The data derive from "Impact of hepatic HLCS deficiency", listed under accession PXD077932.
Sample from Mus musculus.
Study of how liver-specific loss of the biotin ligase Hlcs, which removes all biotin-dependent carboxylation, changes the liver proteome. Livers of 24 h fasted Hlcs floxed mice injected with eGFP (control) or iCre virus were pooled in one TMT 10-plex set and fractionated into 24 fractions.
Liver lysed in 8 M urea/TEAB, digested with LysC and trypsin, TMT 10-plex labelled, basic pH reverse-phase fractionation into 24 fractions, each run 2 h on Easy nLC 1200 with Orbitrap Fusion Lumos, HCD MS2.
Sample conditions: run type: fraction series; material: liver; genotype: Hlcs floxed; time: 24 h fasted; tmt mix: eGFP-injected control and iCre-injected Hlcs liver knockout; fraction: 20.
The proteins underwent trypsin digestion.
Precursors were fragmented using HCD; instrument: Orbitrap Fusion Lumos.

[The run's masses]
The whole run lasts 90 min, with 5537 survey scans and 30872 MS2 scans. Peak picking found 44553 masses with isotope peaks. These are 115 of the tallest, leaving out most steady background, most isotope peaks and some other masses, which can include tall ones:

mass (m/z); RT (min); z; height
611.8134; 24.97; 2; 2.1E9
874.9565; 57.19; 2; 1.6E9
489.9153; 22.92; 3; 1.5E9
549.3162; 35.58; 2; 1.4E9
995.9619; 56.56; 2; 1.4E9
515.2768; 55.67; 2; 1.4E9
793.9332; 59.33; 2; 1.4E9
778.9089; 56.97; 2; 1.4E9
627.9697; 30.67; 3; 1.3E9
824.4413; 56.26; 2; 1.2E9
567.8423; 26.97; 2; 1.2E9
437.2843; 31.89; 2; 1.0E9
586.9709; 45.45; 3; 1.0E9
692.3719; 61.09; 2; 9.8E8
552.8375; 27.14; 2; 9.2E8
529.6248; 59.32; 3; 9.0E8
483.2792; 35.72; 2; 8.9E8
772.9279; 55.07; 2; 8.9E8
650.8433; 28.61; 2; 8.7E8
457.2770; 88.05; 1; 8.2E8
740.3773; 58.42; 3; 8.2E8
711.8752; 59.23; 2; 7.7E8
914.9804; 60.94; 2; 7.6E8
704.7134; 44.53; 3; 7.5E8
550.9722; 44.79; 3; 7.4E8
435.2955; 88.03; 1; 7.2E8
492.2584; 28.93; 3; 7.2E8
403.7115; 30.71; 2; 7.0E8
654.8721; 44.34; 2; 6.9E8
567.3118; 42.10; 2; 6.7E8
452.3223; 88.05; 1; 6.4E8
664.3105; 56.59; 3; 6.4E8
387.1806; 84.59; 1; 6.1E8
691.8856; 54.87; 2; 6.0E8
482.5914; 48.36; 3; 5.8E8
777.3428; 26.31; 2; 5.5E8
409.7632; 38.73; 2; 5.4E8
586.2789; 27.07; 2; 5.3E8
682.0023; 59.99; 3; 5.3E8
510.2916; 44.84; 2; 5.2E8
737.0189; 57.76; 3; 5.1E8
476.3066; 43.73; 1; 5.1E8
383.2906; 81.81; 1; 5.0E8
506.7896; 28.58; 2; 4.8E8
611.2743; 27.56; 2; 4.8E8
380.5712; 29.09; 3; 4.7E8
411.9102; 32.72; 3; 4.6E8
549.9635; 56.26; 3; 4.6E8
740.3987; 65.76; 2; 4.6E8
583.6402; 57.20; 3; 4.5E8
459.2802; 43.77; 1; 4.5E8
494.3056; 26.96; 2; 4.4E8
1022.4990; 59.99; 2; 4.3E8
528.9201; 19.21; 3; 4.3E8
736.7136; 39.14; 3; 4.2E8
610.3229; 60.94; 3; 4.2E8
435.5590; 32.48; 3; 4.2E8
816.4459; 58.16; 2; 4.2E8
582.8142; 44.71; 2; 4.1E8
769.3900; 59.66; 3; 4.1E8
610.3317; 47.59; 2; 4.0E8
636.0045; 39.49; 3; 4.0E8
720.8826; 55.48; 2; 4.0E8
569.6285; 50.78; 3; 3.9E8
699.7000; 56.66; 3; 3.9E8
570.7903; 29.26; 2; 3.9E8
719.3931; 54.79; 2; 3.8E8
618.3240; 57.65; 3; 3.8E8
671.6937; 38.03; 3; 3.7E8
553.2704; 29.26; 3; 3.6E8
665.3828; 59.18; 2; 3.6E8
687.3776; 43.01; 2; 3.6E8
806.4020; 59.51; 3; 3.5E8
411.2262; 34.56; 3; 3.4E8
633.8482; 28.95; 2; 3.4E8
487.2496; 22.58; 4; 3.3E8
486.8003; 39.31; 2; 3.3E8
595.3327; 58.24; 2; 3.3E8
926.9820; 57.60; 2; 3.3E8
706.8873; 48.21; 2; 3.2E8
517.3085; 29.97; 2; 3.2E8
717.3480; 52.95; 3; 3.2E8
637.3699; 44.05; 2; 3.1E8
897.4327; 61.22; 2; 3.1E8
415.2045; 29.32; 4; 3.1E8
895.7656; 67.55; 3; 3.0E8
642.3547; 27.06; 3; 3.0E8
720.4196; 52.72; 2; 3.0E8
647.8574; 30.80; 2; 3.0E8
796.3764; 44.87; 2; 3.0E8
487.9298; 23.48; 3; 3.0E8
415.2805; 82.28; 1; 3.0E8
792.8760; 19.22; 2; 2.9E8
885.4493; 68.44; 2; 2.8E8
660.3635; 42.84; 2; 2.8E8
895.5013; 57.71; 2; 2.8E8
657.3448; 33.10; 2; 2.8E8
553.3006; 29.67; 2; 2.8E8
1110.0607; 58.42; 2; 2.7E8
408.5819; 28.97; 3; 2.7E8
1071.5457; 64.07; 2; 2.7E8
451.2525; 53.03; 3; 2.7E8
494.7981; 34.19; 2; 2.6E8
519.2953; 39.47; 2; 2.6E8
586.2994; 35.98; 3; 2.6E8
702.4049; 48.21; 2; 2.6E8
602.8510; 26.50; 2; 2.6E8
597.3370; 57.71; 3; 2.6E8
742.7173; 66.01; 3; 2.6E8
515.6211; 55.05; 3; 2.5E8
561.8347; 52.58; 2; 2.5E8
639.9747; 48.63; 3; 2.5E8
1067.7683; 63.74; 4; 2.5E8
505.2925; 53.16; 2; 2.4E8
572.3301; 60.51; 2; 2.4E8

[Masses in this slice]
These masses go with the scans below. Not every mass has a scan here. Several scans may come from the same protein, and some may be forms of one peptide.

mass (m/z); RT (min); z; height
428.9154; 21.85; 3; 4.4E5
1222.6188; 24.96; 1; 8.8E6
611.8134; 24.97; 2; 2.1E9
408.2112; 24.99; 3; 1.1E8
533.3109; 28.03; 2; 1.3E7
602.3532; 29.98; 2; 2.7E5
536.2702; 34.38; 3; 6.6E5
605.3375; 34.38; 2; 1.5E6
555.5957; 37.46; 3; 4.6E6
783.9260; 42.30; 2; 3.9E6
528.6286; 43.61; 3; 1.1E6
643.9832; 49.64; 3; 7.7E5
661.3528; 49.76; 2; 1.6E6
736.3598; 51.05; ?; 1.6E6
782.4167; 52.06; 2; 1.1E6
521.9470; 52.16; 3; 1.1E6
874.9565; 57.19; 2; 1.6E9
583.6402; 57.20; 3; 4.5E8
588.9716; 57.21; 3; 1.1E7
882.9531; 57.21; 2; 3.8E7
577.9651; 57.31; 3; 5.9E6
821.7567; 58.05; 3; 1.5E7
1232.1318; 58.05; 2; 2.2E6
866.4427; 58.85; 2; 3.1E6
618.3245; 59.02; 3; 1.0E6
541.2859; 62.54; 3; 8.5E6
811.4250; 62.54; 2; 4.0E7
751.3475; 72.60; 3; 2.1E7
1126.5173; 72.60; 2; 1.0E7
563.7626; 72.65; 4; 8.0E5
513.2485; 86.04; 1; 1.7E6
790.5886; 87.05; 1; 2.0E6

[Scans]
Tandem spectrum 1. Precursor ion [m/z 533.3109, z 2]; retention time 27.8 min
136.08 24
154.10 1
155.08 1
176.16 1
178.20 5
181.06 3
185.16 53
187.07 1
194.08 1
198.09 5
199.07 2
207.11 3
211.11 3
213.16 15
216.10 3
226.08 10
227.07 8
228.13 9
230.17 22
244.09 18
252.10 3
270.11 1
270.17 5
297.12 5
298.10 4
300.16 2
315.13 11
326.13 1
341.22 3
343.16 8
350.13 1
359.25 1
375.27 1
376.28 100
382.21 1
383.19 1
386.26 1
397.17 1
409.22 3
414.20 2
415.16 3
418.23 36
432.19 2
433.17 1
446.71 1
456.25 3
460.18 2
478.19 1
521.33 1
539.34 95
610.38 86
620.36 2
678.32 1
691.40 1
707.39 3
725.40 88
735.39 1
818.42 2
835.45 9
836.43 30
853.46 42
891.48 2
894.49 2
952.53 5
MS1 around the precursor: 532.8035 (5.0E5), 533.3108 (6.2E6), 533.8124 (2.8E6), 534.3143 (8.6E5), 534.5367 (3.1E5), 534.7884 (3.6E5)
Assigned peaks:
- 376.28: y1+
- 539.34: y2+
- 610.38: y3+
- 725.40: y4+
- 853.46: y5+
- 952.53: y6+
- 213.16: b2+
- 341.22: b3+
- 456.25: b4+
- 359.25: y1-NH3+
- 521.33: y2-H2O+
- 707.39: y4-H2O+
- 835.45: y5-H2O+
- 836.43: y5-NH3+
- 418.23: y5-H2O++
- 185.16: a2+
- 187.07: internal-DA
- 216.10: internal-QD-CO
- 228.13: internal-VQ
- 244.09: internal-QD
- 315.13: internal-QDA
- 343.16: internal-VQD
- 350.13: internal-DAY
- 414.20: internal-VQDA
- 478.19: internal-QDAY
- 136.08: Imm-Y
- 230.17: tag ion
Rank 1: IVQDAYK[TMT6plex]
Estimated probability: 99%
Next best: -
Protein: NADP-dependent malic enzyme (Me1, P06801)

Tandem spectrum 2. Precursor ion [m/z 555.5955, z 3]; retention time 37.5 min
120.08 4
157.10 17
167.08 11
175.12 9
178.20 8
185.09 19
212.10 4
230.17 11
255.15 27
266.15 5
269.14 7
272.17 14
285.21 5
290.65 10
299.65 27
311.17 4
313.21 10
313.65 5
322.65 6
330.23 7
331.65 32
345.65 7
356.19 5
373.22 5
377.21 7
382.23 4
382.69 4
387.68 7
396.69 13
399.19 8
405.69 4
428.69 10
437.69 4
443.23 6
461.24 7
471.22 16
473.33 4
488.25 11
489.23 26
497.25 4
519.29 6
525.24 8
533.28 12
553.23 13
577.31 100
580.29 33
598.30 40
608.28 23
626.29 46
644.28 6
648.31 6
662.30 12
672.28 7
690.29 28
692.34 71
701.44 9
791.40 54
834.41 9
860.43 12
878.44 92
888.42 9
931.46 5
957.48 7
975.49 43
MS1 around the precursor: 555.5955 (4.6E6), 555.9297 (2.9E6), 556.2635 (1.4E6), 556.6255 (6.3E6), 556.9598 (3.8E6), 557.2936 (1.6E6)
Assigned peaks:
- 175.12: y1+
- 272.17: y2+
- 373.22: y3+
- 577.31: y5+
- 692.34: y6+
- 791.40: y7+
- 878.44: y8+
- 975.49: y9+
- 488.25: y9++
- 553.23: b2+
- 690.29: b3+
- 345.65: b3++
- 437.69: b5++
- 255.15: y2-NH3+
- 356.19: y3-NH3+
- 860.43: y8-H2O+
- 957.48: y9-H2O+
- 672.28: b3-H2O+
- 428.69: b5-H2O++
- 525.24: a2+
- 662.30: a3+
- 157.10: internal-PS-CO
- 167.08: internal-PS-H2O
- 185.09: internal-PS
- 399.19: internal-PSVD
- 120.08: Imm-F
- 230.17: tag ion
Rank 1: [TMT6plex]-M[Dioxidation]C[Carbamidomethyl]HPSVDGFTPR
Estimated probability: 90%
Next best: -
Protein: Carbamoyl-phosphate synthase [ammonia], mitochondrial (Cps1, Q8C196)

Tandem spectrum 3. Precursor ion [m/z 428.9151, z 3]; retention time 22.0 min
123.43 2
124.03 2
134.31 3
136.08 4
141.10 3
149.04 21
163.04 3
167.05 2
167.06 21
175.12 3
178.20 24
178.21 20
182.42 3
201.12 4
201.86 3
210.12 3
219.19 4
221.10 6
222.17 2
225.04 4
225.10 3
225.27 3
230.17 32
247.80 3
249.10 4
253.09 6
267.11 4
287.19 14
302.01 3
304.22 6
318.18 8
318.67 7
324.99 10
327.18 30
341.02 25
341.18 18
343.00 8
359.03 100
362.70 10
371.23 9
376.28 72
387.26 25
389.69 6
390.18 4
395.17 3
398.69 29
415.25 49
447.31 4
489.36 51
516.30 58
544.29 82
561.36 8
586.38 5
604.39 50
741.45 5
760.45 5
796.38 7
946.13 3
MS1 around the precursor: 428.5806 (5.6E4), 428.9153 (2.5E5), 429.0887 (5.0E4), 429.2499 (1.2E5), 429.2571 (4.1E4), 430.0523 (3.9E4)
Assigned peaks:
- 376.28: y1+
- 489.36: y2+
- 604.39: y3+
- 741.45: y4+
- 371.23: y4++
- 287.19: b1+
- 415.25: b2+
- 544.29: b3+
- 341.18: b4++
- 796.38: b5+
- 398.69: b5++
- 586.38: y3-H2O+
- 389.69: b5-H2O++
- 390.18: b5-NH3++
- 387.26: a2+
- 516.30: a3+
- 225.10: internal-HD-CO
- 249.10: internal-EH-H2O
- 253.09: internal-HD
- 267.11: internal-EH
- 395.17: internal-QEH
- 230.17: tag ion
Rank 1: [TMT6plex]-GQEHDIK[TMT6plex]
Estimated probability: 99%
Next best: -
Protein: Carbamoyl-phosphate synthase [ammonia], mitochondrial (Cps1, Q8C196)

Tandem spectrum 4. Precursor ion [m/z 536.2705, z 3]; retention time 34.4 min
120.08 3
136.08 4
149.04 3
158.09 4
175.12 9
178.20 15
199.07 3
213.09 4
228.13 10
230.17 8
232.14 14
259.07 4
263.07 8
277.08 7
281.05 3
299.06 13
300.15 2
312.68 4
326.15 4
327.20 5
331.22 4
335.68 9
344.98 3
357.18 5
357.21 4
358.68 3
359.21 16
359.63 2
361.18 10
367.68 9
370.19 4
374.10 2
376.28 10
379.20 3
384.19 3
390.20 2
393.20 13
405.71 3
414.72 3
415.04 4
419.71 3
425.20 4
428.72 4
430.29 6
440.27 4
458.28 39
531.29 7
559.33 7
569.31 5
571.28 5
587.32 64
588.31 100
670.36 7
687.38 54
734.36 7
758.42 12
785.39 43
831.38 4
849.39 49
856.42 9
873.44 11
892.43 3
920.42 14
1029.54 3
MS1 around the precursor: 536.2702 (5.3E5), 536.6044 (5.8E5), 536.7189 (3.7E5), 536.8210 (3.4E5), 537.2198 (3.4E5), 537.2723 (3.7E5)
Assigned peaks:
- 175.12: y1+
- 232.14: y2+
- 361.18: y3+
- 531.29: y4+
- 588.31: y5+
- 687.38: y6+
- 758.42: y7+
- 873.44: y8+
- 359.21: b1+
- 458.28: b2+
- 587.32: b3+
- 734.36: b4+
- 849.39: b5+
- 920.42: b6+
- 158.09: y1-NH3+
- 571.28: y5-NH3+
- 670.36: y6-NH3+
- 856.42: y8-NH3+
- 428.72: y8-NH3++
- 440.27: b2-H2O+
- 569.31: b3-H2O+
- 785.39: b5-CH4SO+
- 831.38: b5-H2O+
- 331.22: a1+
- 430.29: a2+
- 559.33: a3+
- 892.43: a6+
- 228.13: internal-GK[Acetyl]
- 259.07: internal-EM[Oxidation]-H2O
- 263.07: internal-M[Oxidation]D
- 277.08: internal-EM[Oxidation]
- 300.15: internal-K[Acetyl]E
- 327.20: internal-VGK[Acetyl]
- 357.18: internal-GK[Acetyl]E
- 230.17: tag ion
Rank 1: [TMT6plex]-EVEM[Oxidation]DAVGK[Acetyl]EGR
Estimated probability: 90%
Next best: -
Protein: Carbamoyl-phosphate synthase [ammonia], mitochondrial (Cps1, Q8C196)

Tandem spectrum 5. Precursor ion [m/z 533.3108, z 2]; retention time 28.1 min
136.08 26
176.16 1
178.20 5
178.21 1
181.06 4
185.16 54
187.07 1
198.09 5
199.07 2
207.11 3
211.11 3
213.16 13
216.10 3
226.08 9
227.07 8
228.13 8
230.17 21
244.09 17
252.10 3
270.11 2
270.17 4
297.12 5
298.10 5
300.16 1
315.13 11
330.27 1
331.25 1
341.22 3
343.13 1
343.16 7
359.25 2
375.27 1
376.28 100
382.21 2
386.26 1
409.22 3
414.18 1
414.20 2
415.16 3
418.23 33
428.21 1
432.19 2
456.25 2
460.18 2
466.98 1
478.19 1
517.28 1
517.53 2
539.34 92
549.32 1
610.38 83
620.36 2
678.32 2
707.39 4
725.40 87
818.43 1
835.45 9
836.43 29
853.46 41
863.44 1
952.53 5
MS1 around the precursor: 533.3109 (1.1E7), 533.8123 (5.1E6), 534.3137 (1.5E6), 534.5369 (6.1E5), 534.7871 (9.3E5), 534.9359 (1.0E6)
Same precursor as scan 1 and at about the same time. The peaks in common include scan 1's b3+, b4+, y1+, y2+, y3+, y4+, y5+ and y6+.
Assigned peaks:
- 376.28: y1+
- 539.34: y2+
- 610.38: y3+
- 725.40: y4+
- 853.46: y5+
- 952.53: y6+
- 213.16: b2+
- 341.22: b3+
- 456.25: b4+
- 359.25: y1-NH3+
- 707.39: y4-H2O+
- 835.45: y5-H2O+
- 836.43: y5-NH3+
- 418.23: y5-H2O++
- 185.16: a2+
- 187.07: internal-DA
- 216.10: internal-QD-CO
- 228.13: internal-VQ
- 244.09: internal-QD
- 315.13: internal-QDA
- 343.16: internal-VQD
- 414.20: internal-VQDA
- 478.19: internal-QDAY
- 136.08: Imm-Y
- 230.17: tag ion
Rank 1: IVQDAYK[TMT6plex]
Estimated probability: 99%
Next best: -
Protein: NADP-dependent malic enzyme (Me1, P06801)

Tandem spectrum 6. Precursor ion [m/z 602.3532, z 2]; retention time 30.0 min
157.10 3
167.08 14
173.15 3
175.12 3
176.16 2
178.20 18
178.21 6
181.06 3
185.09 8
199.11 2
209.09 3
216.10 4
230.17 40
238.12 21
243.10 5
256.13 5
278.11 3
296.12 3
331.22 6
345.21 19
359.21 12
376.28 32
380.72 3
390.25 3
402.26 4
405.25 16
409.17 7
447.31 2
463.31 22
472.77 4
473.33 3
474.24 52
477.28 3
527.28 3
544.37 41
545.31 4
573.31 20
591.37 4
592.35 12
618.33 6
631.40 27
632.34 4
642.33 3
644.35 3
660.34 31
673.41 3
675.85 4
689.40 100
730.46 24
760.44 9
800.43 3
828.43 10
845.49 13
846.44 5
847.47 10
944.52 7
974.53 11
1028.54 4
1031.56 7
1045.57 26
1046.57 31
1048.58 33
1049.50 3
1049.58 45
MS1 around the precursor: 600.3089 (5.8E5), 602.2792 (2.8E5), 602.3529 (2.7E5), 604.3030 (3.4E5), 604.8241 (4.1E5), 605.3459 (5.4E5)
Assigned peaks:
- 376.28: y1+
- 447.31: y2+
- 544.37: y3+
- 631.40: y4+
- 730.46: y5+
- 845.49: y6+
- 359.21: b1+
- 474.24: b2+
- 573.31: b3+
- 660.34: b4+
- 828.43: b6+
- 642.33: b4-H2O+
- 331.22: a1+
- 545.31: a3+
- 632.34: a4+
- 800.43: a6+
- 238.12: internal-SPA-H2O
- 256.13: internal-SPA
- 230.17: tag ion
Rank 1: [TMT6plex]-EDVSPAK[TMT6plex]
Estimated probability: 99%
Next best: -
Protein: Protein OS-9 (Os9, Q8K2C7)

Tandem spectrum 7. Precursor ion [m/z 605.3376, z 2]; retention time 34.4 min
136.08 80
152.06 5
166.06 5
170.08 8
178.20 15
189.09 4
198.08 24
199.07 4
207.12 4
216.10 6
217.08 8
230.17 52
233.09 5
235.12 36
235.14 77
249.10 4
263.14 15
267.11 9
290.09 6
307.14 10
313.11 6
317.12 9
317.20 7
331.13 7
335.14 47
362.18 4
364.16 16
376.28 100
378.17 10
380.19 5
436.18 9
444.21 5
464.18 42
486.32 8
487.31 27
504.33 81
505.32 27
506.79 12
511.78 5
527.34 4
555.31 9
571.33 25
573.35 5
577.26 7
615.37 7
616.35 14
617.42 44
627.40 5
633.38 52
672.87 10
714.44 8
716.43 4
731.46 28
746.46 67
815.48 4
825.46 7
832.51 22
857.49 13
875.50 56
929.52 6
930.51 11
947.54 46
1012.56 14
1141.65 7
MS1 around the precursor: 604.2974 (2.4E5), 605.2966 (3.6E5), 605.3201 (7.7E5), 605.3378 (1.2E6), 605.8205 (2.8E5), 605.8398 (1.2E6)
Assigned peaks:
- 376.28: y1+
- 504.33: y2+
- 617.42: y3+
- 731.46: y4+
- 832.51: y5+
- 947.54: y6+
- 263.14: b2+
- 378.17: b3+
- 486.32: y2-H2O+
- 487.31: y2-NH3+
- 714.44: y4-NH3+
- 815.48: y5-NH3+
- 929.52: y6-H2O+
- 930.51: y6-NH3+
- 235.14: a2+
- 189.09: internal-DT-CO
- 199.07: internal-DT-H2O
- 216.10: internal-TN
- 217.08: internal-DT
- 313.11: internal-DTN-H2O
- 331.13: internal-DTN
- 444.21: internal-DTNL
- 136.08: Imm-Y
- 230.17: tag ion
Rank 1: YVDTNLQK[TMT6plex]
Estimated probability: 99%
Next best: -
Protein: Mortality factor 4-like protein 1 (Morf4l1, P60762)

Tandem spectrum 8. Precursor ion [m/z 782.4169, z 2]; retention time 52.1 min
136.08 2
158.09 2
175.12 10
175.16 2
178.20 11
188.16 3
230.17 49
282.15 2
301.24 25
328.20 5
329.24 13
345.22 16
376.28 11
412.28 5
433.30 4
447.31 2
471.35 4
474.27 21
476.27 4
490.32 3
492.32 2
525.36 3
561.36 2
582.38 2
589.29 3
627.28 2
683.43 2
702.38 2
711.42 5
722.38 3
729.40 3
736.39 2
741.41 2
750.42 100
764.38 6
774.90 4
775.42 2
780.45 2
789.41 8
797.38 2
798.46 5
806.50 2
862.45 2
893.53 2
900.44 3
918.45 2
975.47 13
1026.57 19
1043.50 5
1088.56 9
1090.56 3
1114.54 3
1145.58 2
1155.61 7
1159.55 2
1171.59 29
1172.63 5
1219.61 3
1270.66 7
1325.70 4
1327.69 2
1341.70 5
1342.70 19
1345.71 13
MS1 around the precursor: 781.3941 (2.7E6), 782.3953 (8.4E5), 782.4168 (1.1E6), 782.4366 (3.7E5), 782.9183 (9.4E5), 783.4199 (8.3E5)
Assigned peaks:
- 175.12: y1+
- 345.22: y2+
- 474.27: y3+
- 589.29: y4+
- 702.38: y5+
- 789.41: y6+
- 918.45: y7+
- 975.47: y8+
- 1088.56: y9+
- 329.24: b1+
- 476.27: b2+
- 775.42: b5+
- 862.45: b6+
- 1090.56: b8+
- 1219.61: b9+
- 158.09: y1-NH3+
- 328.20: y2-NH3+
- 900.44: y7-H2O+
- 1171.59: y10-CH4SO+
- 412.28: b2-CH4SO+
- 525.36: b3-CH4SO+
- 582.38: b4-CH4SO+
- 711.42: b5-CH4SO+
- 798.46: b6-CH4SO+
- 1026.57: b8-CH4SO+
- 1155.61: b9-CH4SO+
- 301.24: a1+
- 561.36: a3+
- 750.42: prec-CH4SO++
- 230.17: tag ion
Rank 1: [TMT6plex]-VM[Oxidation]IGESIDEK[Acetyl]R
Estimated probability: 90%
Next best: -
Protein: Carbamoyl-phosphate synthase [ammonia], mitochondrial (Cps1, Q8C196)

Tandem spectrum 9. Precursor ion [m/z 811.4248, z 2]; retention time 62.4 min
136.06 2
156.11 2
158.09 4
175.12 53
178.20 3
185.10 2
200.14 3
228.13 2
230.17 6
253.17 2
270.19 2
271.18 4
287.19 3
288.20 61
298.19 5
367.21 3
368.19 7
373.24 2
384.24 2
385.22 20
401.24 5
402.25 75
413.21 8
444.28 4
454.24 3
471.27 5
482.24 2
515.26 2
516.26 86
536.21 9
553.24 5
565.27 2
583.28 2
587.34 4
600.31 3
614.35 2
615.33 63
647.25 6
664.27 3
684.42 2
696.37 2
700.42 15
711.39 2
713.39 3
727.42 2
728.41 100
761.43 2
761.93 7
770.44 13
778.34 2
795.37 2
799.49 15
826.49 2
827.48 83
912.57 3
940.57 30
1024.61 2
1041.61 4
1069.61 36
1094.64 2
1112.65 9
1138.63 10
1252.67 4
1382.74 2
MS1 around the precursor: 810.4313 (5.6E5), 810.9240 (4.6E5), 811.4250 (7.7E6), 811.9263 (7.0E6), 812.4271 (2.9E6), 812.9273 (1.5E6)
Assigned peaks:
- 175.12: y1+
- 288.20: y2+
- 402.25: y3+
- 553.24: y4+
- 795.37: y6+
- 287.19: b1+
- 401.24: b2+
- 516.26: b3+
- 615.33: b4+
- 728.41: b5+
- 827.48: b6+
- 940.57: b7+
- 1069.61: b8+
- 158.09: y1-NH3+
- 270.19: y2-H2O+
- 271.18: y2-NH3+
- 384.24: y3-H2O+
- 385.22: y3-NH3+
- 536.21: y4-NH3+
- 664.27: y5-H2O+
- 778.34: y6-NH3+
- 711.39: b5-NH3+
- 373.24: a2+
- 587.34: a4+
- 700.42: a5+
- 799.49: a6+
- 912.57: a7+
- 1041.61: a8+
- 200.14: internal-NL-CO
- 228.13: internal-NL
- 230.17: tag ion
Rank 1: [TMT6plex]-GNDVLVIEC[Trioxidation]NLR
Estimated probability: 90%
Next best: -
Protein: Carbamoyl-phosphate synthase [ammonia], mitochondrial (Cps1, Q8C196)

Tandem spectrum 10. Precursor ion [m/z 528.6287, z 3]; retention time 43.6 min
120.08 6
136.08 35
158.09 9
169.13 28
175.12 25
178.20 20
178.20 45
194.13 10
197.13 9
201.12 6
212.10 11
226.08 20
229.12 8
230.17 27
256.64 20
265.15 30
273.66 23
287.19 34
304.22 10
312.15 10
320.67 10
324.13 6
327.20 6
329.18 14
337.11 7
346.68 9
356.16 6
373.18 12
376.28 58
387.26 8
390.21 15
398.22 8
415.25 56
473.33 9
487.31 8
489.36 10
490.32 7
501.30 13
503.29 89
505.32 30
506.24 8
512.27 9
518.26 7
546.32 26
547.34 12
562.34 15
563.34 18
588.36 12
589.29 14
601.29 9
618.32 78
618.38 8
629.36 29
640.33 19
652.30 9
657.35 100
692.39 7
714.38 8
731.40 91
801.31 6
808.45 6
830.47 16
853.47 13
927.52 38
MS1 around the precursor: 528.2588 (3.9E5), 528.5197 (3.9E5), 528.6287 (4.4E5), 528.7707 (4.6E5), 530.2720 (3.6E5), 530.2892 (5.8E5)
Assigned peaks:
- 175.12: y1+
- 390.21: y3+
- 503.29: y4+
- 618.32: y5+
- 731.40: y6+
- 830.47: y7+
- 927.52: y8+
- 287.19: b1+
- 415.25: b2+
- 657.35: b4+
- 853.47: b6+
- 158.09: y1-NH3+
- 373.18: y3-NH3+
- 601.29: y5-NH3+
- 714.38: y6-NH3+
- 398.22: b2-NH3+
- 512.27: b3-NH3+
- 640.33: b4-NH3+
- 387.26: a2+
- 501.30: a3+
- 629.36: a4+
- 169.13: internal-PV-CO
- 197.13: internal-PV
- 201.12: internal-LN[Deamidated]-CO
- 229.12: internal-LN[Deamidated]
- 329.18: internal-ITN
- 230.17: tag ion
Rank 1: [TMT6plex]-GQNQPVLN[Deamidated]ITNR
Estimated probability: 99%
Next best: -
Protein: Carbamoyl-phosphate synthase [ammonia], mitochondrial (Cps1, Q8C196)

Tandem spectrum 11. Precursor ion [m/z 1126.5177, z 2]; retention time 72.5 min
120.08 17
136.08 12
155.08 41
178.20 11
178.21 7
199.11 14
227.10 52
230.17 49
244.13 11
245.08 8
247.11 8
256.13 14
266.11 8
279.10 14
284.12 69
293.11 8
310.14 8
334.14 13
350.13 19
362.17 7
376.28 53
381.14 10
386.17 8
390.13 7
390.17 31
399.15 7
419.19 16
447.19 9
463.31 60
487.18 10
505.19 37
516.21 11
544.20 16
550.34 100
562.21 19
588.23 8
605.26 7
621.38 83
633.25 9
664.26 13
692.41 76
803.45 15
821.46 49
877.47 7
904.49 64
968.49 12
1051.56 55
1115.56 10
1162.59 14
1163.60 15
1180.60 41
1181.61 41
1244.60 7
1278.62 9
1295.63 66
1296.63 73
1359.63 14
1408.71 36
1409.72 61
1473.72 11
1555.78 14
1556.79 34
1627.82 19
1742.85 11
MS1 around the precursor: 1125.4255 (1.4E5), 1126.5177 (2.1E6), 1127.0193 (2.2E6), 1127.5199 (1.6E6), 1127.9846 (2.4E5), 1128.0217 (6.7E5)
Assigned peaks:
- 376.28: y1+
- 463.31: y2+
- 550.34: y3+
- 621.38: y4+
- 692.41: y5+
- 821.46: y6+
- 968.49: y7+
- 1115.56: y8+
- 1244.60: y9+
- 1359.63: y10+
- 155.08: b2+
- 284.12: b3+
- 447.19: b4+
- 562.21: b5+
- 633.25: b6+
- 803.45: y6-H2O+
- 904.49: y7-CH4SO+
- 1051.56: y8-CH4SO+
- 1180.60: y9-CH4SO+
- 1295.63: y10-CH4SO+
- 1408.71: y11-CH4SO+
- 1555.78: y12-CH4SO+
- 266.11: b3-H2O+
- 544.20: b5-H2O+
- 256.13: a3+
- 419.19: a4+
- 605.26: a6+
- 199.11: internal-PE-CO
- 227.10: internal-PE
- 245.08: internal-DE
- 279.10: internal-YD
- 293.11: internal-EY
- 334.14: internal-DAF
- 350.13: internal-YDA
- 390.17: internal-PEY
- 505.19: internal-PEYD
- 120.08: Imm-F
- 136.08: Imm-Y
- 230.17: tag ion
- 1181.61: y9-CH4SO+ isotope
- 1296.63: y10-CH4SO+ isotope
- 1409.72: y11-CH4SO+ isotope
Rank 1: GPEYDAFLDEFM[Oxidation]EAASSK[TMT6plex]
Estimated probability: 99%
Next best: -
Protein: NADP-dependent malic enzyme (Me1, P06801)

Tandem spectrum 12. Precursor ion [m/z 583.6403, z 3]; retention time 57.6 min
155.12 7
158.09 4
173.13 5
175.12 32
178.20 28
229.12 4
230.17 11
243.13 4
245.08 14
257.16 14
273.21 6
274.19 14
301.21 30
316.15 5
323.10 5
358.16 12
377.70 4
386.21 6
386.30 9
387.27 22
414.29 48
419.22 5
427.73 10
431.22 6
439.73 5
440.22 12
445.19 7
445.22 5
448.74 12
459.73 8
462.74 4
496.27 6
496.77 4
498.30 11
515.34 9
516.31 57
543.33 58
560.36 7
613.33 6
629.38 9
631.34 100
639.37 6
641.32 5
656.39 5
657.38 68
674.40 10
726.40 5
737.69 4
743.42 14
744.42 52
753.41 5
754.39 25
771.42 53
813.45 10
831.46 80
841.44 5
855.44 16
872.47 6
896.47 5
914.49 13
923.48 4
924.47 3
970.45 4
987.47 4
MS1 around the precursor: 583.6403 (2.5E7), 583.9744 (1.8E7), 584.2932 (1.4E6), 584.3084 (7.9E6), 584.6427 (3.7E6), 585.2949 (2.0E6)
Assigned peaks:
- 175.12: y1+
- 274.19: y2+
- 387.27: y3+
- 516.31: y4+
- 631.34: y5+
- 744.42: y6+
- 831.46: y7+
- 301.21: b1+
- 414.29: b2+
- 543.33: b3+
- 657.38: b4+
- 771.42: b5+
- 158.09: y1-NH3+
- 257.16: y2-NH3+
- 498.30: y4-H2O+
- 613.33: y5-H2O+
- 813.45: y7-H2O+
- 914.49: y8-CH4SO+
- 639.37: b4-H2O+
- 753.41: b5-H2O+
- 754.39: b5-NH3+
- 987.47: b7-H2O+
- 273.21: a1+
- 386.30: a2+
- 515.34: a3+
- 629.38: a4+
- 743.42: a5+
- 229.12: internal-LD
- 243.13: internal-LE
- 245.08: internal-DE
- 316.15: internal-SLD
- 358.16: internal-LDE
- 445.19: internal-SLDE
- 230.17: tag ion
Rank 1: [TMT6plex]-ALENNM[Oxidation]SLDEIVR
Estimated probability: 99%
Next best: -
Protein: Carbamoyl-phosphate synthase [ammonia], mitochondrial (Cps1, Q8C196)

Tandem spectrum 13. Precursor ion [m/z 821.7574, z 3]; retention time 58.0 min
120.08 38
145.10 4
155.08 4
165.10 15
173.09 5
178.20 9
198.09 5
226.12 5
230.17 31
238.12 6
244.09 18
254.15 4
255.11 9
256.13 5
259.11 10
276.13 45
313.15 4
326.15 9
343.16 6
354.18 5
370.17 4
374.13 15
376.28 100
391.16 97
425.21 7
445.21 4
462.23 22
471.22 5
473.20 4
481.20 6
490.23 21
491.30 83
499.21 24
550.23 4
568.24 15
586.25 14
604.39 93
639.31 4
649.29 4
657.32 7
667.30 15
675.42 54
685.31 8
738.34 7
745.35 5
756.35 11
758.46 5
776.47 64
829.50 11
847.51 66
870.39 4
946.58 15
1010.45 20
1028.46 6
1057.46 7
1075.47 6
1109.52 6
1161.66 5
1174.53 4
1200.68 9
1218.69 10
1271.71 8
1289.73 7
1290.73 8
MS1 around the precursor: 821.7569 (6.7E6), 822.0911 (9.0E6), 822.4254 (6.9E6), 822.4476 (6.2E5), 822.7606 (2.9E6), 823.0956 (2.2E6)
Assigned peaks:
- 376.28: y1+
- 491.30: y2+
- 604.39: y3+
- 675.42: y4+
- 776.47: y5+
- 847.51: y6+
- 946.58: y7+
- 1161.66: y10+
- 1218.69: y11+
- 1289.73: y12+
- 276.13: b2+
- 391.16: b3+
- 490.23: b4+
- 745.35: b7+
- 1075.47: b11+
- 1174.53: b12+
- 758.46: y5-H2O+
- 829.50: y6-H2O+
- 1200.68: y11-H2O+
- 1271.71: y12-H2O+
- 259.11: b2-NH3+
- 374.13: b3-NH3+
- 473.20: b4-NH3+
- 1057.46: b11-H2O+
- 462.23: a4+
- 145.10: internal-AT-CO
- 155.08: internal-AT-H2O
- 173.09: internal-AT
- 238.12: internal-PSA-H2O
- 244.09: internal-QD
- 256.13: internal-PSA
- 313.15: internal-PSAG
- 343.16: internal-QDV
- 370.17: internal-PSAGG
- 499.21: internal-PSAGGE
- 120.08: Imm-F
- 230.17: tag ion
- 1290.73: y12+ isotope
Rank 1: FQDVPSAGGESVAGGGTVATALDK[TMT6plex]
Estimated probability: 99%
Next best: -
Protein: Calpastatin (Cast, P51125)

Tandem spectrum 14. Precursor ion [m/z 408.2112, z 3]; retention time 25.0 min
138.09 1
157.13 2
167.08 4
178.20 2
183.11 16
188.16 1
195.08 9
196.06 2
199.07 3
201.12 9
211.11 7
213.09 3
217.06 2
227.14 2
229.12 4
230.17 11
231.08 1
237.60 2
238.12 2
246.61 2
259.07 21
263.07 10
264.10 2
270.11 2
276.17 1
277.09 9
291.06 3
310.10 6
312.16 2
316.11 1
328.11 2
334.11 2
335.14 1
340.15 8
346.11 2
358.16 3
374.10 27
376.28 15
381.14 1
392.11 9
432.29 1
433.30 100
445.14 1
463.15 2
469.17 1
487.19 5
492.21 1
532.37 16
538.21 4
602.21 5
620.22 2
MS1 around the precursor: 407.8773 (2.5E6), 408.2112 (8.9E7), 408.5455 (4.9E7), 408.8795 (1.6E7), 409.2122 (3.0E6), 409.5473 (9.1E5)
Assigned peaks:
- 376.28: y1+
- 433.30: y2+
- 532.37: y3+
- 229.12: b2+
- 358.16: b3+
- 620.22: b5+
- 211.11: b2-H2O+
- 340.15: b3-H2O+
- 487.19: b4-H2O+
- 602.21: b5-H2O+
- 201.12: a2+
- 259.07: internal-EM[Oxidation]-H2O
- 263.07: internal-M[Oxidation]D
- 277.09: internal-EM[Oxidation]
- 334.11: internal-M[Oxidation]DA
- 374.10: internal-EM[Oxidation]D-H2O
- 392.11: internal-EM[Oxidation]D
- 463.15: internal-EM[Oxidation]DA
- 230.17: tag ion
Rank 1: EVEM[Oxidation]DAVGK[TMT6plex]
Estimated probability: 99%
Next best: -
Protein: Carbamoyl-phosphate synthase [ammonia], mitochondrial (Cps1, Q8C196)

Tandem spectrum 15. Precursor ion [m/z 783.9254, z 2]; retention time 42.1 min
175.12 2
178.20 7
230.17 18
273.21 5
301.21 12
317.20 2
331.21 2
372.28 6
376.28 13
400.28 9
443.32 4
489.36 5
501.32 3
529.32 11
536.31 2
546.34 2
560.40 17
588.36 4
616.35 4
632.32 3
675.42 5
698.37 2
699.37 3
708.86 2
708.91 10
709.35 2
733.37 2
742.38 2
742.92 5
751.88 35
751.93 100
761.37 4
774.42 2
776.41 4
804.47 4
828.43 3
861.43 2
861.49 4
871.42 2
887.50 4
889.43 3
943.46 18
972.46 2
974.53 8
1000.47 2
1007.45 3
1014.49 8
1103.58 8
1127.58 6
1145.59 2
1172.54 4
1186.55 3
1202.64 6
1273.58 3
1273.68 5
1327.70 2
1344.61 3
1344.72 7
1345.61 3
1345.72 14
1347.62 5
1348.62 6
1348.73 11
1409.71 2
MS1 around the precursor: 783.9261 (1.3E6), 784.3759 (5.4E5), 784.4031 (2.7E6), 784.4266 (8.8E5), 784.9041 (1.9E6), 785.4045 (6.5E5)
Assigned peaks:
- 376.28: y1+
- 489.36: y2+
- 560.40: y3+
- 675.42: y4+
- 804.47: y5+
- 301.21: b1+
- 400.28: b2+
- 529.32: b3+
- 616.35: b4+
- 1007.45: b7+
- 887.50: y6-CH4SO+
- 974.53: y7-CH4SO+
- 1103.58: y8-CH4SO+
- 1202.64: y9-CH4SO+
- 828.43: b6-CH4SO+
- 943.46: b7-CH4SO+
- 1014.49: b8-CH4SO+
- 1127.58: b9-CH4SO+
- 273.21: a1+
- 372.28: a2+
- 501.32: a3+
- 588.36: a4+
- 751.93: prec-CH4SO++
- 230.17: tag ion
Rank 1: [TMT6plex]-AVESM[Oxidation]EDALK[TMT6plex]
Estimated probability: 99%
Next best: -
Protein: Carbamoyl-phosphate synthase [ammonia], mitochondrial (Cps1, Q8C196)

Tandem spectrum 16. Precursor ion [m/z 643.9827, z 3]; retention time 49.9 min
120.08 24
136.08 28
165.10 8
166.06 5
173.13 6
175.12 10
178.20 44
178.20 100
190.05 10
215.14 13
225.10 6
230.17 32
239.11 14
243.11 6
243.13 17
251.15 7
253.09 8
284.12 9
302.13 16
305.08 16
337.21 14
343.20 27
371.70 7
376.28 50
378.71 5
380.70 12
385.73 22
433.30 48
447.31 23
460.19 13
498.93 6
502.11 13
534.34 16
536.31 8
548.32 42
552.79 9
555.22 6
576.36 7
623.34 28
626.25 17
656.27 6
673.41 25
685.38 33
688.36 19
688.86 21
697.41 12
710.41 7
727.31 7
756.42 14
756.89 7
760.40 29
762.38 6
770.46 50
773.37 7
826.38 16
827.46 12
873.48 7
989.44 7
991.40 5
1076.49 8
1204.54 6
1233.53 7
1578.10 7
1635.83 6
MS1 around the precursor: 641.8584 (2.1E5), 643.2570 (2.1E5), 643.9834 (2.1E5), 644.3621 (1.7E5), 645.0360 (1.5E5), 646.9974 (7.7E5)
Assigned peaks:
- 376.28: y1+
- 433.30: y2+
- 548.32: y3+
- 685.38: y4+
- 343.20: y4++
- 756.42: y5+
- 378.71: y5++
- 827.46: y6+
- 552.79: y8++
- 688.36: y11++
- 756.89: y12++
- 190.05: b1+
- 305.08: b2+
- 555.22: b4+
- 656.27: b5+
- 727.31: b6+
- 826.38: b7+
- 989.44: b8+
- 762.38: b7-CH4SO+
- 136.08: Imm-Y
- 230.17: tag ion
- 688.86: y11++ isotope
Rank 1: [Acetyl]-M[Oxidation]DLHTAVYNAAHDGK[TMT6plex]
Estimated probability: 99%
Next best: -
Protein: Protein fem-1 homolog A-A (Fem1aa, Q9Z2G1) (or a close relative)

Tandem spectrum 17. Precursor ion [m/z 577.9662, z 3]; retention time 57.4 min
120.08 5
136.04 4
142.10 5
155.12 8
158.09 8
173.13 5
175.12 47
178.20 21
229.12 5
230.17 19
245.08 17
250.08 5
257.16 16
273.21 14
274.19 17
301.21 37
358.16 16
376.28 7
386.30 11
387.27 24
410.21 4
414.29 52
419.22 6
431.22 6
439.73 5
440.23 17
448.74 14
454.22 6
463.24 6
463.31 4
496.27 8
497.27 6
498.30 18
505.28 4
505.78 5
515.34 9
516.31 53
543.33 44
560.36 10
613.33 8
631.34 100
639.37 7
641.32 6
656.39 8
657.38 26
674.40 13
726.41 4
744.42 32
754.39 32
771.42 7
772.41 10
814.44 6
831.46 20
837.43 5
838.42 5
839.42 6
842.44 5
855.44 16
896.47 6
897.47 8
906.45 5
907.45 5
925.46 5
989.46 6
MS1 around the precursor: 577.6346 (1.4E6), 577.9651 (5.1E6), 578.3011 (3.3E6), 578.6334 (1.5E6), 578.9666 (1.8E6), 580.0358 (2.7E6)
Compared with scan 12, the neutral mass is about 17.02 Da lighter. Shared peaks include scan 12's b4+, y1+, y2+, y3+, y4+, y5+, y6+ and y7+. Shifted by that mass: that scan's b5+ to 754.39.
Assigned peaks:
- 175.12: y1+
- 274.19: y2+
- 387.27: y3+
- 516.31: y4+
- 631.34: y5+
- 744.42: y6+
- 831.46: y7+
- 301.21: b1+
- 414.29: b2+
- 543.33: b3+
- 657.38: b4+
- 754.39: b5+
- 158.09: y1-NH3+
- 257.16: y2-NH3+
- 498.30: y4-H2O+
- 613.33: y5-H2O+
- 726.41: y6-H2O+
- 639.37: b4-H2O+
- 837.43: b6-CH4SO+
- 273.21: a1+
- 386.30: a2+
- 515.34: a3+
- 229.12: internal-LD
- 245.08: internal-DE
- 358.16: internal-LDE
- 230.17: tag ion
Rank 1: [TMT6plex]-ALENN[Ammonia-loss]M[Oxidation]SLDEIVR
Estimated probability: 75%
Next best: -
Protein: Carbamoyl-phosphate synthase [ammonia], mitochondrial (Cps1, Q8C196), if the peptide is right

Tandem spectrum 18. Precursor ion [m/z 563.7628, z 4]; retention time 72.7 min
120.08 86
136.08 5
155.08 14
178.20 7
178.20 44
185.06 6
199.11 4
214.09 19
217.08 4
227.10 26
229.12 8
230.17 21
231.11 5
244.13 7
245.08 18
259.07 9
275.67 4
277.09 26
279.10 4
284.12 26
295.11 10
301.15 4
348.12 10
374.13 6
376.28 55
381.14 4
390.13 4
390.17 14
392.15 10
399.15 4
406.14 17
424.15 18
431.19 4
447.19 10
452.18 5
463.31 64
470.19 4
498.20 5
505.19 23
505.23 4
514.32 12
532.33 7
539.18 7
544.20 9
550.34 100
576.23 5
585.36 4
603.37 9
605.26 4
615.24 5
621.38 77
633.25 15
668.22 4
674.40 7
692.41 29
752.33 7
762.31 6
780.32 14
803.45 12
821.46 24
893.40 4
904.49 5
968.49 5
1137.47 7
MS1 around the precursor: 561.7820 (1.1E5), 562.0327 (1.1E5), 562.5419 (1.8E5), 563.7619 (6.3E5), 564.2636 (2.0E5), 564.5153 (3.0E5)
The same neutral mass as scan 11, in a different charge state and at about the same time. The peaks in common include scan 11's b6+, y1+, y2+, y3+, y4+, y5+, y6+ and y7+.
Assigned peaks:
- 376.28: y1+
- 463.31: y2+
- 550.34: y3+
- 275.67: y3++
- 621.38: y4+
- 692.41: y5+
- 821.46: y6+
- 968.49: y7+
- 155.08: b2+
- 284.12: b3+
- 447.19: b4+
- 633.25: b6+
- 780.32: b7+
- 893.40: b8+
- 1137.47: b10+
- 532.33: y3-H2O+
- 603.37: y4-H2O+
- 674.40: y5-H2O+
- 803.45: y6-H2O+
- 904.49: y7-CH4SO+
- 544.20: b5-H2O+
- 615.24: b6-H2O+
- 762.31: b7-H2O+
- 605.26: a6+
- 752.33: a7+
- 199.11: internal-PE-CO
- 217.08: internal-DE-CO
- 227.10: internal-PE
- 229.12: internal-LD
- 245.08: internal-DE
- 259.07: internal-M[Oxidation]E-H2O
- 277.09: internal-M[Oxidation]E
- 279.10: internal-YD
- 295.11: internal-FM[Oxidation]
- 348.12: internal-M[Oxidation]EA
- 374.13: internal-DEF-H2O
- 390.17: internal-PEY
- 392.15: internal-DEF
- 406.14: internal-EFM[Oxidation]-H2O
- 424.15: internal-EFM[Oxidation]
- 505.19: internal-PEYD
- 505.23: internal-FLDE
- 539.18: internal-DEFM[Oxidation]
- 576.23: internal-PEYDA
- 120.08: Imm-F
- 136.08: Imm-Y
- 230.17: tag ion
Rank 1: GPEYDAFLDEFM[Oxidation]EAASSK[TMT6plex]
Estimated probability: 99%
Next best: -
Protein: NADP-dependent malic enzyme (Me1, P06801)

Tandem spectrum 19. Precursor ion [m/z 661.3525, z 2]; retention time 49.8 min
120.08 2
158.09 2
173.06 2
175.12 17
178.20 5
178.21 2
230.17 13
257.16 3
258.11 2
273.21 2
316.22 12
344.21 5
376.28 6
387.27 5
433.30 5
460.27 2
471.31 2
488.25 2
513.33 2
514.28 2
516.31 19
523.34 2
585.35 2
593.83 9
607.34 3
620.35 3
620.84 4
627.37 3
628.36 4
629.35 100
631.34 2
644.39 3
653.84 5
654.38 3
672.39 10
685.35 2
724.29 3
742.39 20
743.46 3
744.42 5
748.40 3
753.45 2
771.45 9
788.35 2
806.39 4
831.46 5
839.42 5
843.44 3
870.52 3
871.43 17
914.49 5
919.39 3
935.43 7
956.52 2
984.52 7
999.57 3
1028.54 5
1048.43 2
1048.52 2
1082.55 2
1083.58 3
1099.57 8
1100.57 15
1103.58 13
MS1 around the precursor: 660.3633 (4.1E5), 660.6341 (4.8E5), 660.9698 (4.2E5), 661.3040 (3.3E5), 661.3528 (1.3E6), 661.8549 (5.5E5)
Compared with scan 12, this peptide measures about 427.21 Da lighter. The peaks in common include that scan's y1+, y3+, y4+, y5+, y6+ and y7+. Shifted by that mass: that scan's b5+ to 344.21 (b1+ here).
Assigned peaks:
- 175.12: y1+
- 387.27: y3+
- 516.31: y4+
- 631.34: y5+
- 744.42: y6+
- 831.46: y7+
- 344.21: b1+
- 806.39: b5+
- 935.43: b6+
- 1048.52: b7+
- 158.09: y1-NH3+
- 257.16: y2-NH3+
- 914.49: y8-CH4SO+
- 514.28: b3-CH4SO+
- 627.37: b4-CH4SO+
- 742.39: b5-CH4SO+
- 871.43: b6-CH4SO+
- 984.52: b7-CH4SO+
- 1083.58: b8-CH4SO+
- 316.22: a1+
- 629.35: prec-CH4SO++
- 230.17: tag ion
Rank 1: [TMT6plex]-NM[Oxidation]SLDEIVR
Estimated probability: 99%
Next best: -
Protein: Carbamoyl-phosphate synthase [ammonia], mitochondrial (Cps1, Q8C196)

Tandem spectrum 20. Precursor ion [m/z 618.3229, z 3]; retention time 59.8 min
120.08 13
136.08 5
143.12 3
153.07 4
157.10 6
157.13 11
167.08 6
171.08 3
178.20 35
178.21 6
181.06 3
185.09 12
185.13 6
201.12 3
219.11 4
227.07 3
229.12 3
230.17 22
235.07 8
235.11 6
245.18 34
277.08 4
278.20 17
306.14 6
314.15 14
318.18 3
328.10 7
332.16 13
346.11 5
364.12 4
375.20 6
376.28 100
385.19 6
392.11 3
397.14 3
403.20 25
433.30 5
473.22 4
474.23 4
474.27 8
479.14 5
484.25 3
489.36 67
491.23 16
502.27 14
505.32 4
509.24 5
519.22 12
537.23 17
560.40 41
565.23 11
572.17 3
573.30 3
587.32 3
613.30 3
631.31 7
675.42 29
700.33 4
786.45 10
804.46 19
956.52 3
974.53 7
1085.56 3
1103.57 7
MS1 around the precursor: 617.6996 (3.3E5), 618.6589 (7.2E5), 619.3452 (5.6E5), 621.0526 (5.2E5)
Relative to scan 15, the neutral mass is about 286.11 Da heavier. Shared peaks include that scan's y1+, y2+, y3+, y4+ and y5+. Shifted by that mass: that scan's b1+ to 587.32 (b6+ here).
Assigned peaks:
- 376.28: y1+
- 489.36: y2+
- 245.18: y2++
- 560.40: y3+
- 675.42: y4+
- 804.46: y5+
- 185.13: b2+
- 587.32: b6+
- 786.45: y5-H2O+
- 974.53: y7-CH4SO+
- 1103.57: y8-CH4SO+
- 157.13: a2+
- 157.10: internal-PS-CO
- 167.08: internal-PS-H2O
- 185.09: internal-PS
- 201.12: internal-VE-CO
- 219.11: internal-FA
- 229.12: internal-VE
- 235.07: internal-SM[Oxidation]
- 235.11: internal-SF
- 277.08: internal-M[Oxidation]E
- 306.14: internal-SFA
- 314.15: internal-PSF-H2O
- 318.18: internal-FAV
- 332.16: internal-PSF
- 346.11: internal-ESM[Oxidation]-H2O
- 364.12: internal-ESM[Oxidation]
- 392.11: internal-M[Oxidation]ED
- 403.20: internal-APSF
- 479.14: internal-SM[Oxidation]ED
- 502.27: internal-PSFAV
- 631.31: internal-PSFAVE
- 120.08: Imm-F
- 230.17: tag ion
Rank 1: IAPSFAVESM[Oxidation]EDALK[TMT6plex]
Estimated probability: 98%
Next best: -
Protein: Carbamoyl-phosphate synthase [ammonia], mitochondrial (Cps1, Q8C196)

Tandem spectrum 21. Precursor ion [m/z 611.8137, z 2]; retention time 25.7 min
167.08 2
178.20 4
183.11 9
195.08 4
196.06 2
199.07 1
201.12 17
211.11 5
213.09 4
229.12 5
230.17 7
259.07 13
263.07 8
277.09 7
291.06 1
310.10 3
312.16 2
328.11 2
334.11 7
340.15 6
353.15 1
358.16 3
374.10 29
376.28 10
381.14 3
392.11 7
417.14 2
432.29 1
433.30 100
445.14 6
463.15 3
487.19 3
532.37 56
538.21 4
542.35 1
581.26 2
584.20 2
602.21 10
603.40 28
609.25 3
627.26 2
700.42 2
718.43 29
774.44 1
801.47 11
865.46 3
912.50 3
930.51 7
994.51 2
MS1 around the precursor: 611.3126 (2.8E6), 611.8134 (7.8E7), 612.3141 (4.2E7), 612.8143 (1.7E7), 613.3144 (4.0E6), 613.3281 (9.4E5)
The same neutral mass as scan 14, at another charge. Shared peaks include that scan's b2+, b3+, y1+, y2+ and y3+.
Assigned peaks:
- 376.28: y1+
- 433.30: y2+
- 532.37: y3+
- 603.40: y4+
- 718.43: y5+
- 865.46: y6+
- 994.51: y7+
- 229.12: b2+
- 358.16: b3+
- 700.42: y5-H2O+
- 801.47: y6-CH4SO+
- 930.51: y7-CH4SO+
- 211.11: b2-H2O+
- 340.15: b3-H2O+
- 487.19: b4-H2O+
- 602.21: b5-H2O+
- 627.26: b6-CH4SO+
- 201.12: a2+
- 259.07: internal-EM[Oxidation]-H2O
- 263.07: internal-M[Oxidation]D
- 277.09: internal-EM[Oxidation]
- 334.11: internal-M[Oxidation]DA
- 374.10: internal-EM[Oxidation]D-H2O
- 392.11: internal-EM[Oxidation]D
- 463.15: internal-EM[Oxidation]DA
- 230.17: tag ion
Rank 1: EVEM[Oxidation]DAVGK[TMT6plex]
Estimated probability: 99%
Next best: -
Protein: Carbamoyl-phosphate synthase [ammonia], mitochondrial (Cps1, Q8C196)

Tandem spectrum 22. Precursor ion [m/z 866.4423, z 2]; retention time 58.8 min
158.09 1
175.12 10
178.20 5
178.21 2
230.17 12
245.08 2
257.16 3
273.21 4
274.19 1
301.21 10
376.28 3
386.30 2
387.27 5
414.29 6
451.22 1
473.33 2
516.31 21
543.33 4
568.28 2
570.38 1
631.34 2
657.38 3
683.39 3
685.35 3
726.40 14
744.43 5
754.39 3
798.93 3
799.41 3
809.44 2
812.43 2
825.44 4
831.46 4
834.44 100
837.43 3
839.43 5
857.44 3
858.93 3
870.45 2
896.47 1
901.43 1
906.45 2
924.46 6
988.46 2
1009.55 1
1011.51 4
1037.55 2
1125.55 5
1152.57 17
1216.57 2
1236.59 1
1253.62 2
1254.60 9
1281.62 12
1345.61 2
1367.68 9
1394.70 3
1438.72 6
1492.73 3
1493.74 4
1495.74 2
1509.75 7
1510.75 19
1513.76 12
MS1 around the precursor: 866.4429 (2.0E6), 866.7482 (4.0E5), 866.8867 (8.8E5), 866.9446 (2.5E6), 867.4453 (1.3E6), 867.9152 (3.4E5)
Compared with scan 12, the neutral mass is about 17.03 Da lighter. The peaks in common include scan 12's b4+, y1+, y2+, y3+, y4+, y5+, y6+ and y7+. Shifted by that mass: scan 12's b5+ to 754.39.
Assigned peaks:
- 175.12: y1+
- 274.19: y2+
- 387.27: y3+
- 516.31: y4+
- 631.34: y5+
- 744.43: y6+
- 831.46: y7+
- 301.21: b1+
- 414.29: b2+
- 543.33: b3+
- 657.38: b4+
- 754.39: b5+
- 901.43: b6+
- 988.46: b7+
- 1216.57: b9+
- 1345.61: b10+
- 158.09: y1-NH3+
- 257.16: y2-NH3+
- 1011.51: y9-CH4SO+
- 1125.55: y10-CH4SO+
- 1254.60: y11-CH4SO+
- 1367.68: y12-CH4SO+
- 837.43: b6-CH4SO+
- 924.46: b7-CH4SO+
- 1037.55: b8-CH4SO+
- 1152.57: b9-CH4SO+
- 1281.62: b10-CH4SO+
- 1394.70: b11-CH4SO+
- 273.21: a1+
- 386.30: a2+
- 726.40: a5+
- 834.44: prec-CH4SO++
- 857.44: prec-H2O++
- 230.17: tag ion
Rank 1: [TMT6plex]-ALENN[Ammonia-loss]M[Oxidation]SLDEIVR
Estimated probability: 70%
Next best: -
Protein: Carbamoyl-phosphate synthase [ammonia], mitochondrial (Cps1, Q8C196), if the peptide is right

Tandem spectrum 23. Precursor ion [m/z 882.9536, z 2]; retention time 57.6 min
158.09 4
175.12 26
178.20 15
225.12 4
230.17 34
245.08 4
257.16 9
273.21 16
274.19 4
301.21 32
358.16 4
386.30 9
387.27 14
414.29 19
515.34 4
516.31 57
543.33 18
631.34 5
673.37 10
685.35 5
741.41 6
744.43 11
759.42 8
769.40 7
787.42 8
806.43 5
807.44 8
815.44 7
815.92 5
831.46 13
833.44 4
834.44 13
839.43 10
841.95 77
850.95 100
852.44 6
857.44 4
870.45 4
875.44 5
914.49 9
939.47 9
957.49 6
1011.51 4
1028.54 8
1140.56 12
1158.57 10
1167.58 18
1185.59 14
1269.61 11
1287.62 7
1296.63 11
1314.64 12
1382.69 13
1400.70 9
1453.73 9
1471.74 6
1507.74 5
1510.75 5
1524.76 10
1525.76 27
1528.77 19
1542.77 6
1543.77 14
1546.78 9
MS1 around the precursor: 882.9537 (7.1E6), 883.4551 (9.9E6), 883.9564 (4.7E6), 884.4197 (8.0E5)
Relative to scan 12, the neutral mass is about 15.99 Da heavier. The peaks in common include that scan's b3+, y1+, y2+, y3+, y4+, y5+, y6+ and y7+.
Assigned peaks:
- 175.12: y1+
- 274.19: y2+
- 387.27: y3+
- 516.31: y4+
- 631.34: y5+
- 744.43: y6+
- 831.46: y7+
- 301.21: b1+
- 414.29: b2+
- 543.33: b3+
- 158.09: y1-NH3+
- 257.16: y2-NH3+
- 273.21: a1+
- 386.30: a2+
- 515.34: a3+
- 358.16: internal-LDE
- 230.17: tag ion
Rank 1: [TMT6plex]-ALENNM[Dioxidation]SLDEIVR
Estimated probability: 85%
Next best: -
Protein: Carbamoyl-phosphate synthase [ammonia], mitochondrial (Cps1, Q8C196)

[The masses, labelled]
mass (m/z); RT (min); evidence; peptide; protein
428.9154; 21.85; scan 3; [TMT6plex]-GQEHDIK[TMT6plex]; Cps1
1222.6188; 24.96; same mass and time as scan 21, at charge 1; EVEM[Oxidation]DAVGK[TMT6plex]; Cps1
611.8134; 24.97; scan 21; EVEM[Oxidation]DAVGK[TMT6plex]; Cps1
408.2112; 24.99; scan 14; EVEM[Oxidation]DAVGK[TMT6plex]; Cps1
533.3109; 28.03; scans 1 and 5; IVQDAYK[TMT6plex]; Me1
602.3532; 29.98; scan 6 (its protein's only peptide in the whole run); [TMT6plex]-EDVSPAK[TMT6plex]; Os9 (rests on one peptide)
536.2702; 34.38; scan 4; [TMT6plex]-EVEM[Oxidation]DAVGK[Acetyl]EGR; Cps1
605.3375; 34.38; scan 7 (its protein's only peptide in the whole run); YVDTNLQK[TMT6plex]; Morf4l1 (rests on one peptide)
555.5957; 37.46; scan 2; [TMT6plex]-M[Dioxidation]C[Carbamidomethyl]HPSVDGFTPR; Cps1
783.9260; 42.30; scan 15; [TMT6plex]-AVESM[Oxidation]EDALK[TMT6plex]; Cps1
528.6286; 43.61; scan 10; [TMT6plex]-GQNQPVLN[Deamidated]ITNR; Cps1
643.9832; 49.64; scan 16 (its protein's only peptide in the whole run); [Acetyl]-M[Oxidation]DLHTAVYNAAHDGK[TMT6plex]; Fem1aa (or a close relative) (rests on one peptide)
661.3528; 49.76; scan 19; [TMT6plex]-NM[Oxidation]SLDEIVR; Cps1
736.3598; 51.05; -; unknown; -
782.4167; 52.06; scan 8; [TMT6plex]-VM[Oxidation]IGESIDEK[Acetyl]R; Cps1
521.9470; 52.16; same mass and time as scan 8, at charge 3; [TMT6plex]-VM[Oxidation]IGESIDEK[Acetyl]R; Cps1
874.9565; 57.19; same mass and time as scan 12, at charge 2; [TMT6plex]-ALENNM[Oxidation]SLDEIVR; Cps1
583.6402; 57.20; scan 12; [TMT6plex]-ALENNM[Oxidation]SLDEIVR; Cps1
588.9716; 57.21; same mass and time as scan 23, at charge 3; [TMT6plex]-ALENNM[Dioxidation]SLDEIVR; Cps1
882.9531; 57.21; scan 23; [TMT6plex]-ALENNM[Dioxidation]SLDEIVR; Cps1
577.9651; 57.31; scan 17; [TMT6plex]-ALENN[Ammonia-loss]M[Oxidation]SLDEIVR (uncertain); Cps1, if the peptide is right
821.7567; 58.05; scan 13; FQDVPSAGGESVAGGGTVATALDK[TMT6plex]; Cast
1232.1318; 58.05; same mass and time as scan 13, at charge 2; FQDVPSAGGESVAGGGTVATALDK[TMT6plex]; Cast
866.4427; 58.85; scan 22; [TMT6plex]-ALENN[Ammonia-loss]M[Oxidation]SLDEIVR (uncertain); Cps1, if the peptide is right
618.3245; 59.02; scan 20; IAPSFAVESM[Oxidation]EDALK[TMT6plex]; Cps1
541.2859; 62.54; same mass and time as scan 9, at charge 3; [TMT6plex]-GNDVLVIEC[Trioxidation]NLR; Cps1
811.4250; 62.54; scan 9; [TMT6plex]-GNDVLVIEC[Trioxidation]NLR; Cps1
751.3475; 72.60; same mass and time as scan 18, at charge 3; GPEYDAFLDEFM[Oxidation]EAASSK[TMT6plex]; Me1
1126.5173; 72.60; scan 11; GPEYDAFLDEFM[Oxidation]EAASSK[TMT6plex]; Me1
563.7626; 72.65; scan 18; GPEYDAFLDEFM[Oxidation]EAASSK[TMT6plex]; Me1
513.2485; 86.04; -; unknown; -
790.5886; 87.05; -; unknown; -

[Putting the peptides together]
- Scans 1, 5, 11 and 18: 2 peptides of NADP-dependent malic enzyme (Me1, P06801). These scans cover residues 218-235 and 517-523 of its 572 residues.
- Scans 2, 3, 4, 8, 9, 10, 12, 14, 15, 19, 20, 21 and 23: 11 peptides of Carbamoyl-phosphate synthase [ammonia], mitochondrial (Cps1, Q8C196). These scans cover residues 317-328, 561-575, 815-826, 857-869, 964-970, 1175-1186, 1248-1259 and 1282-1292 of its 1500 residues. Scans 17 and 22 may belong here too.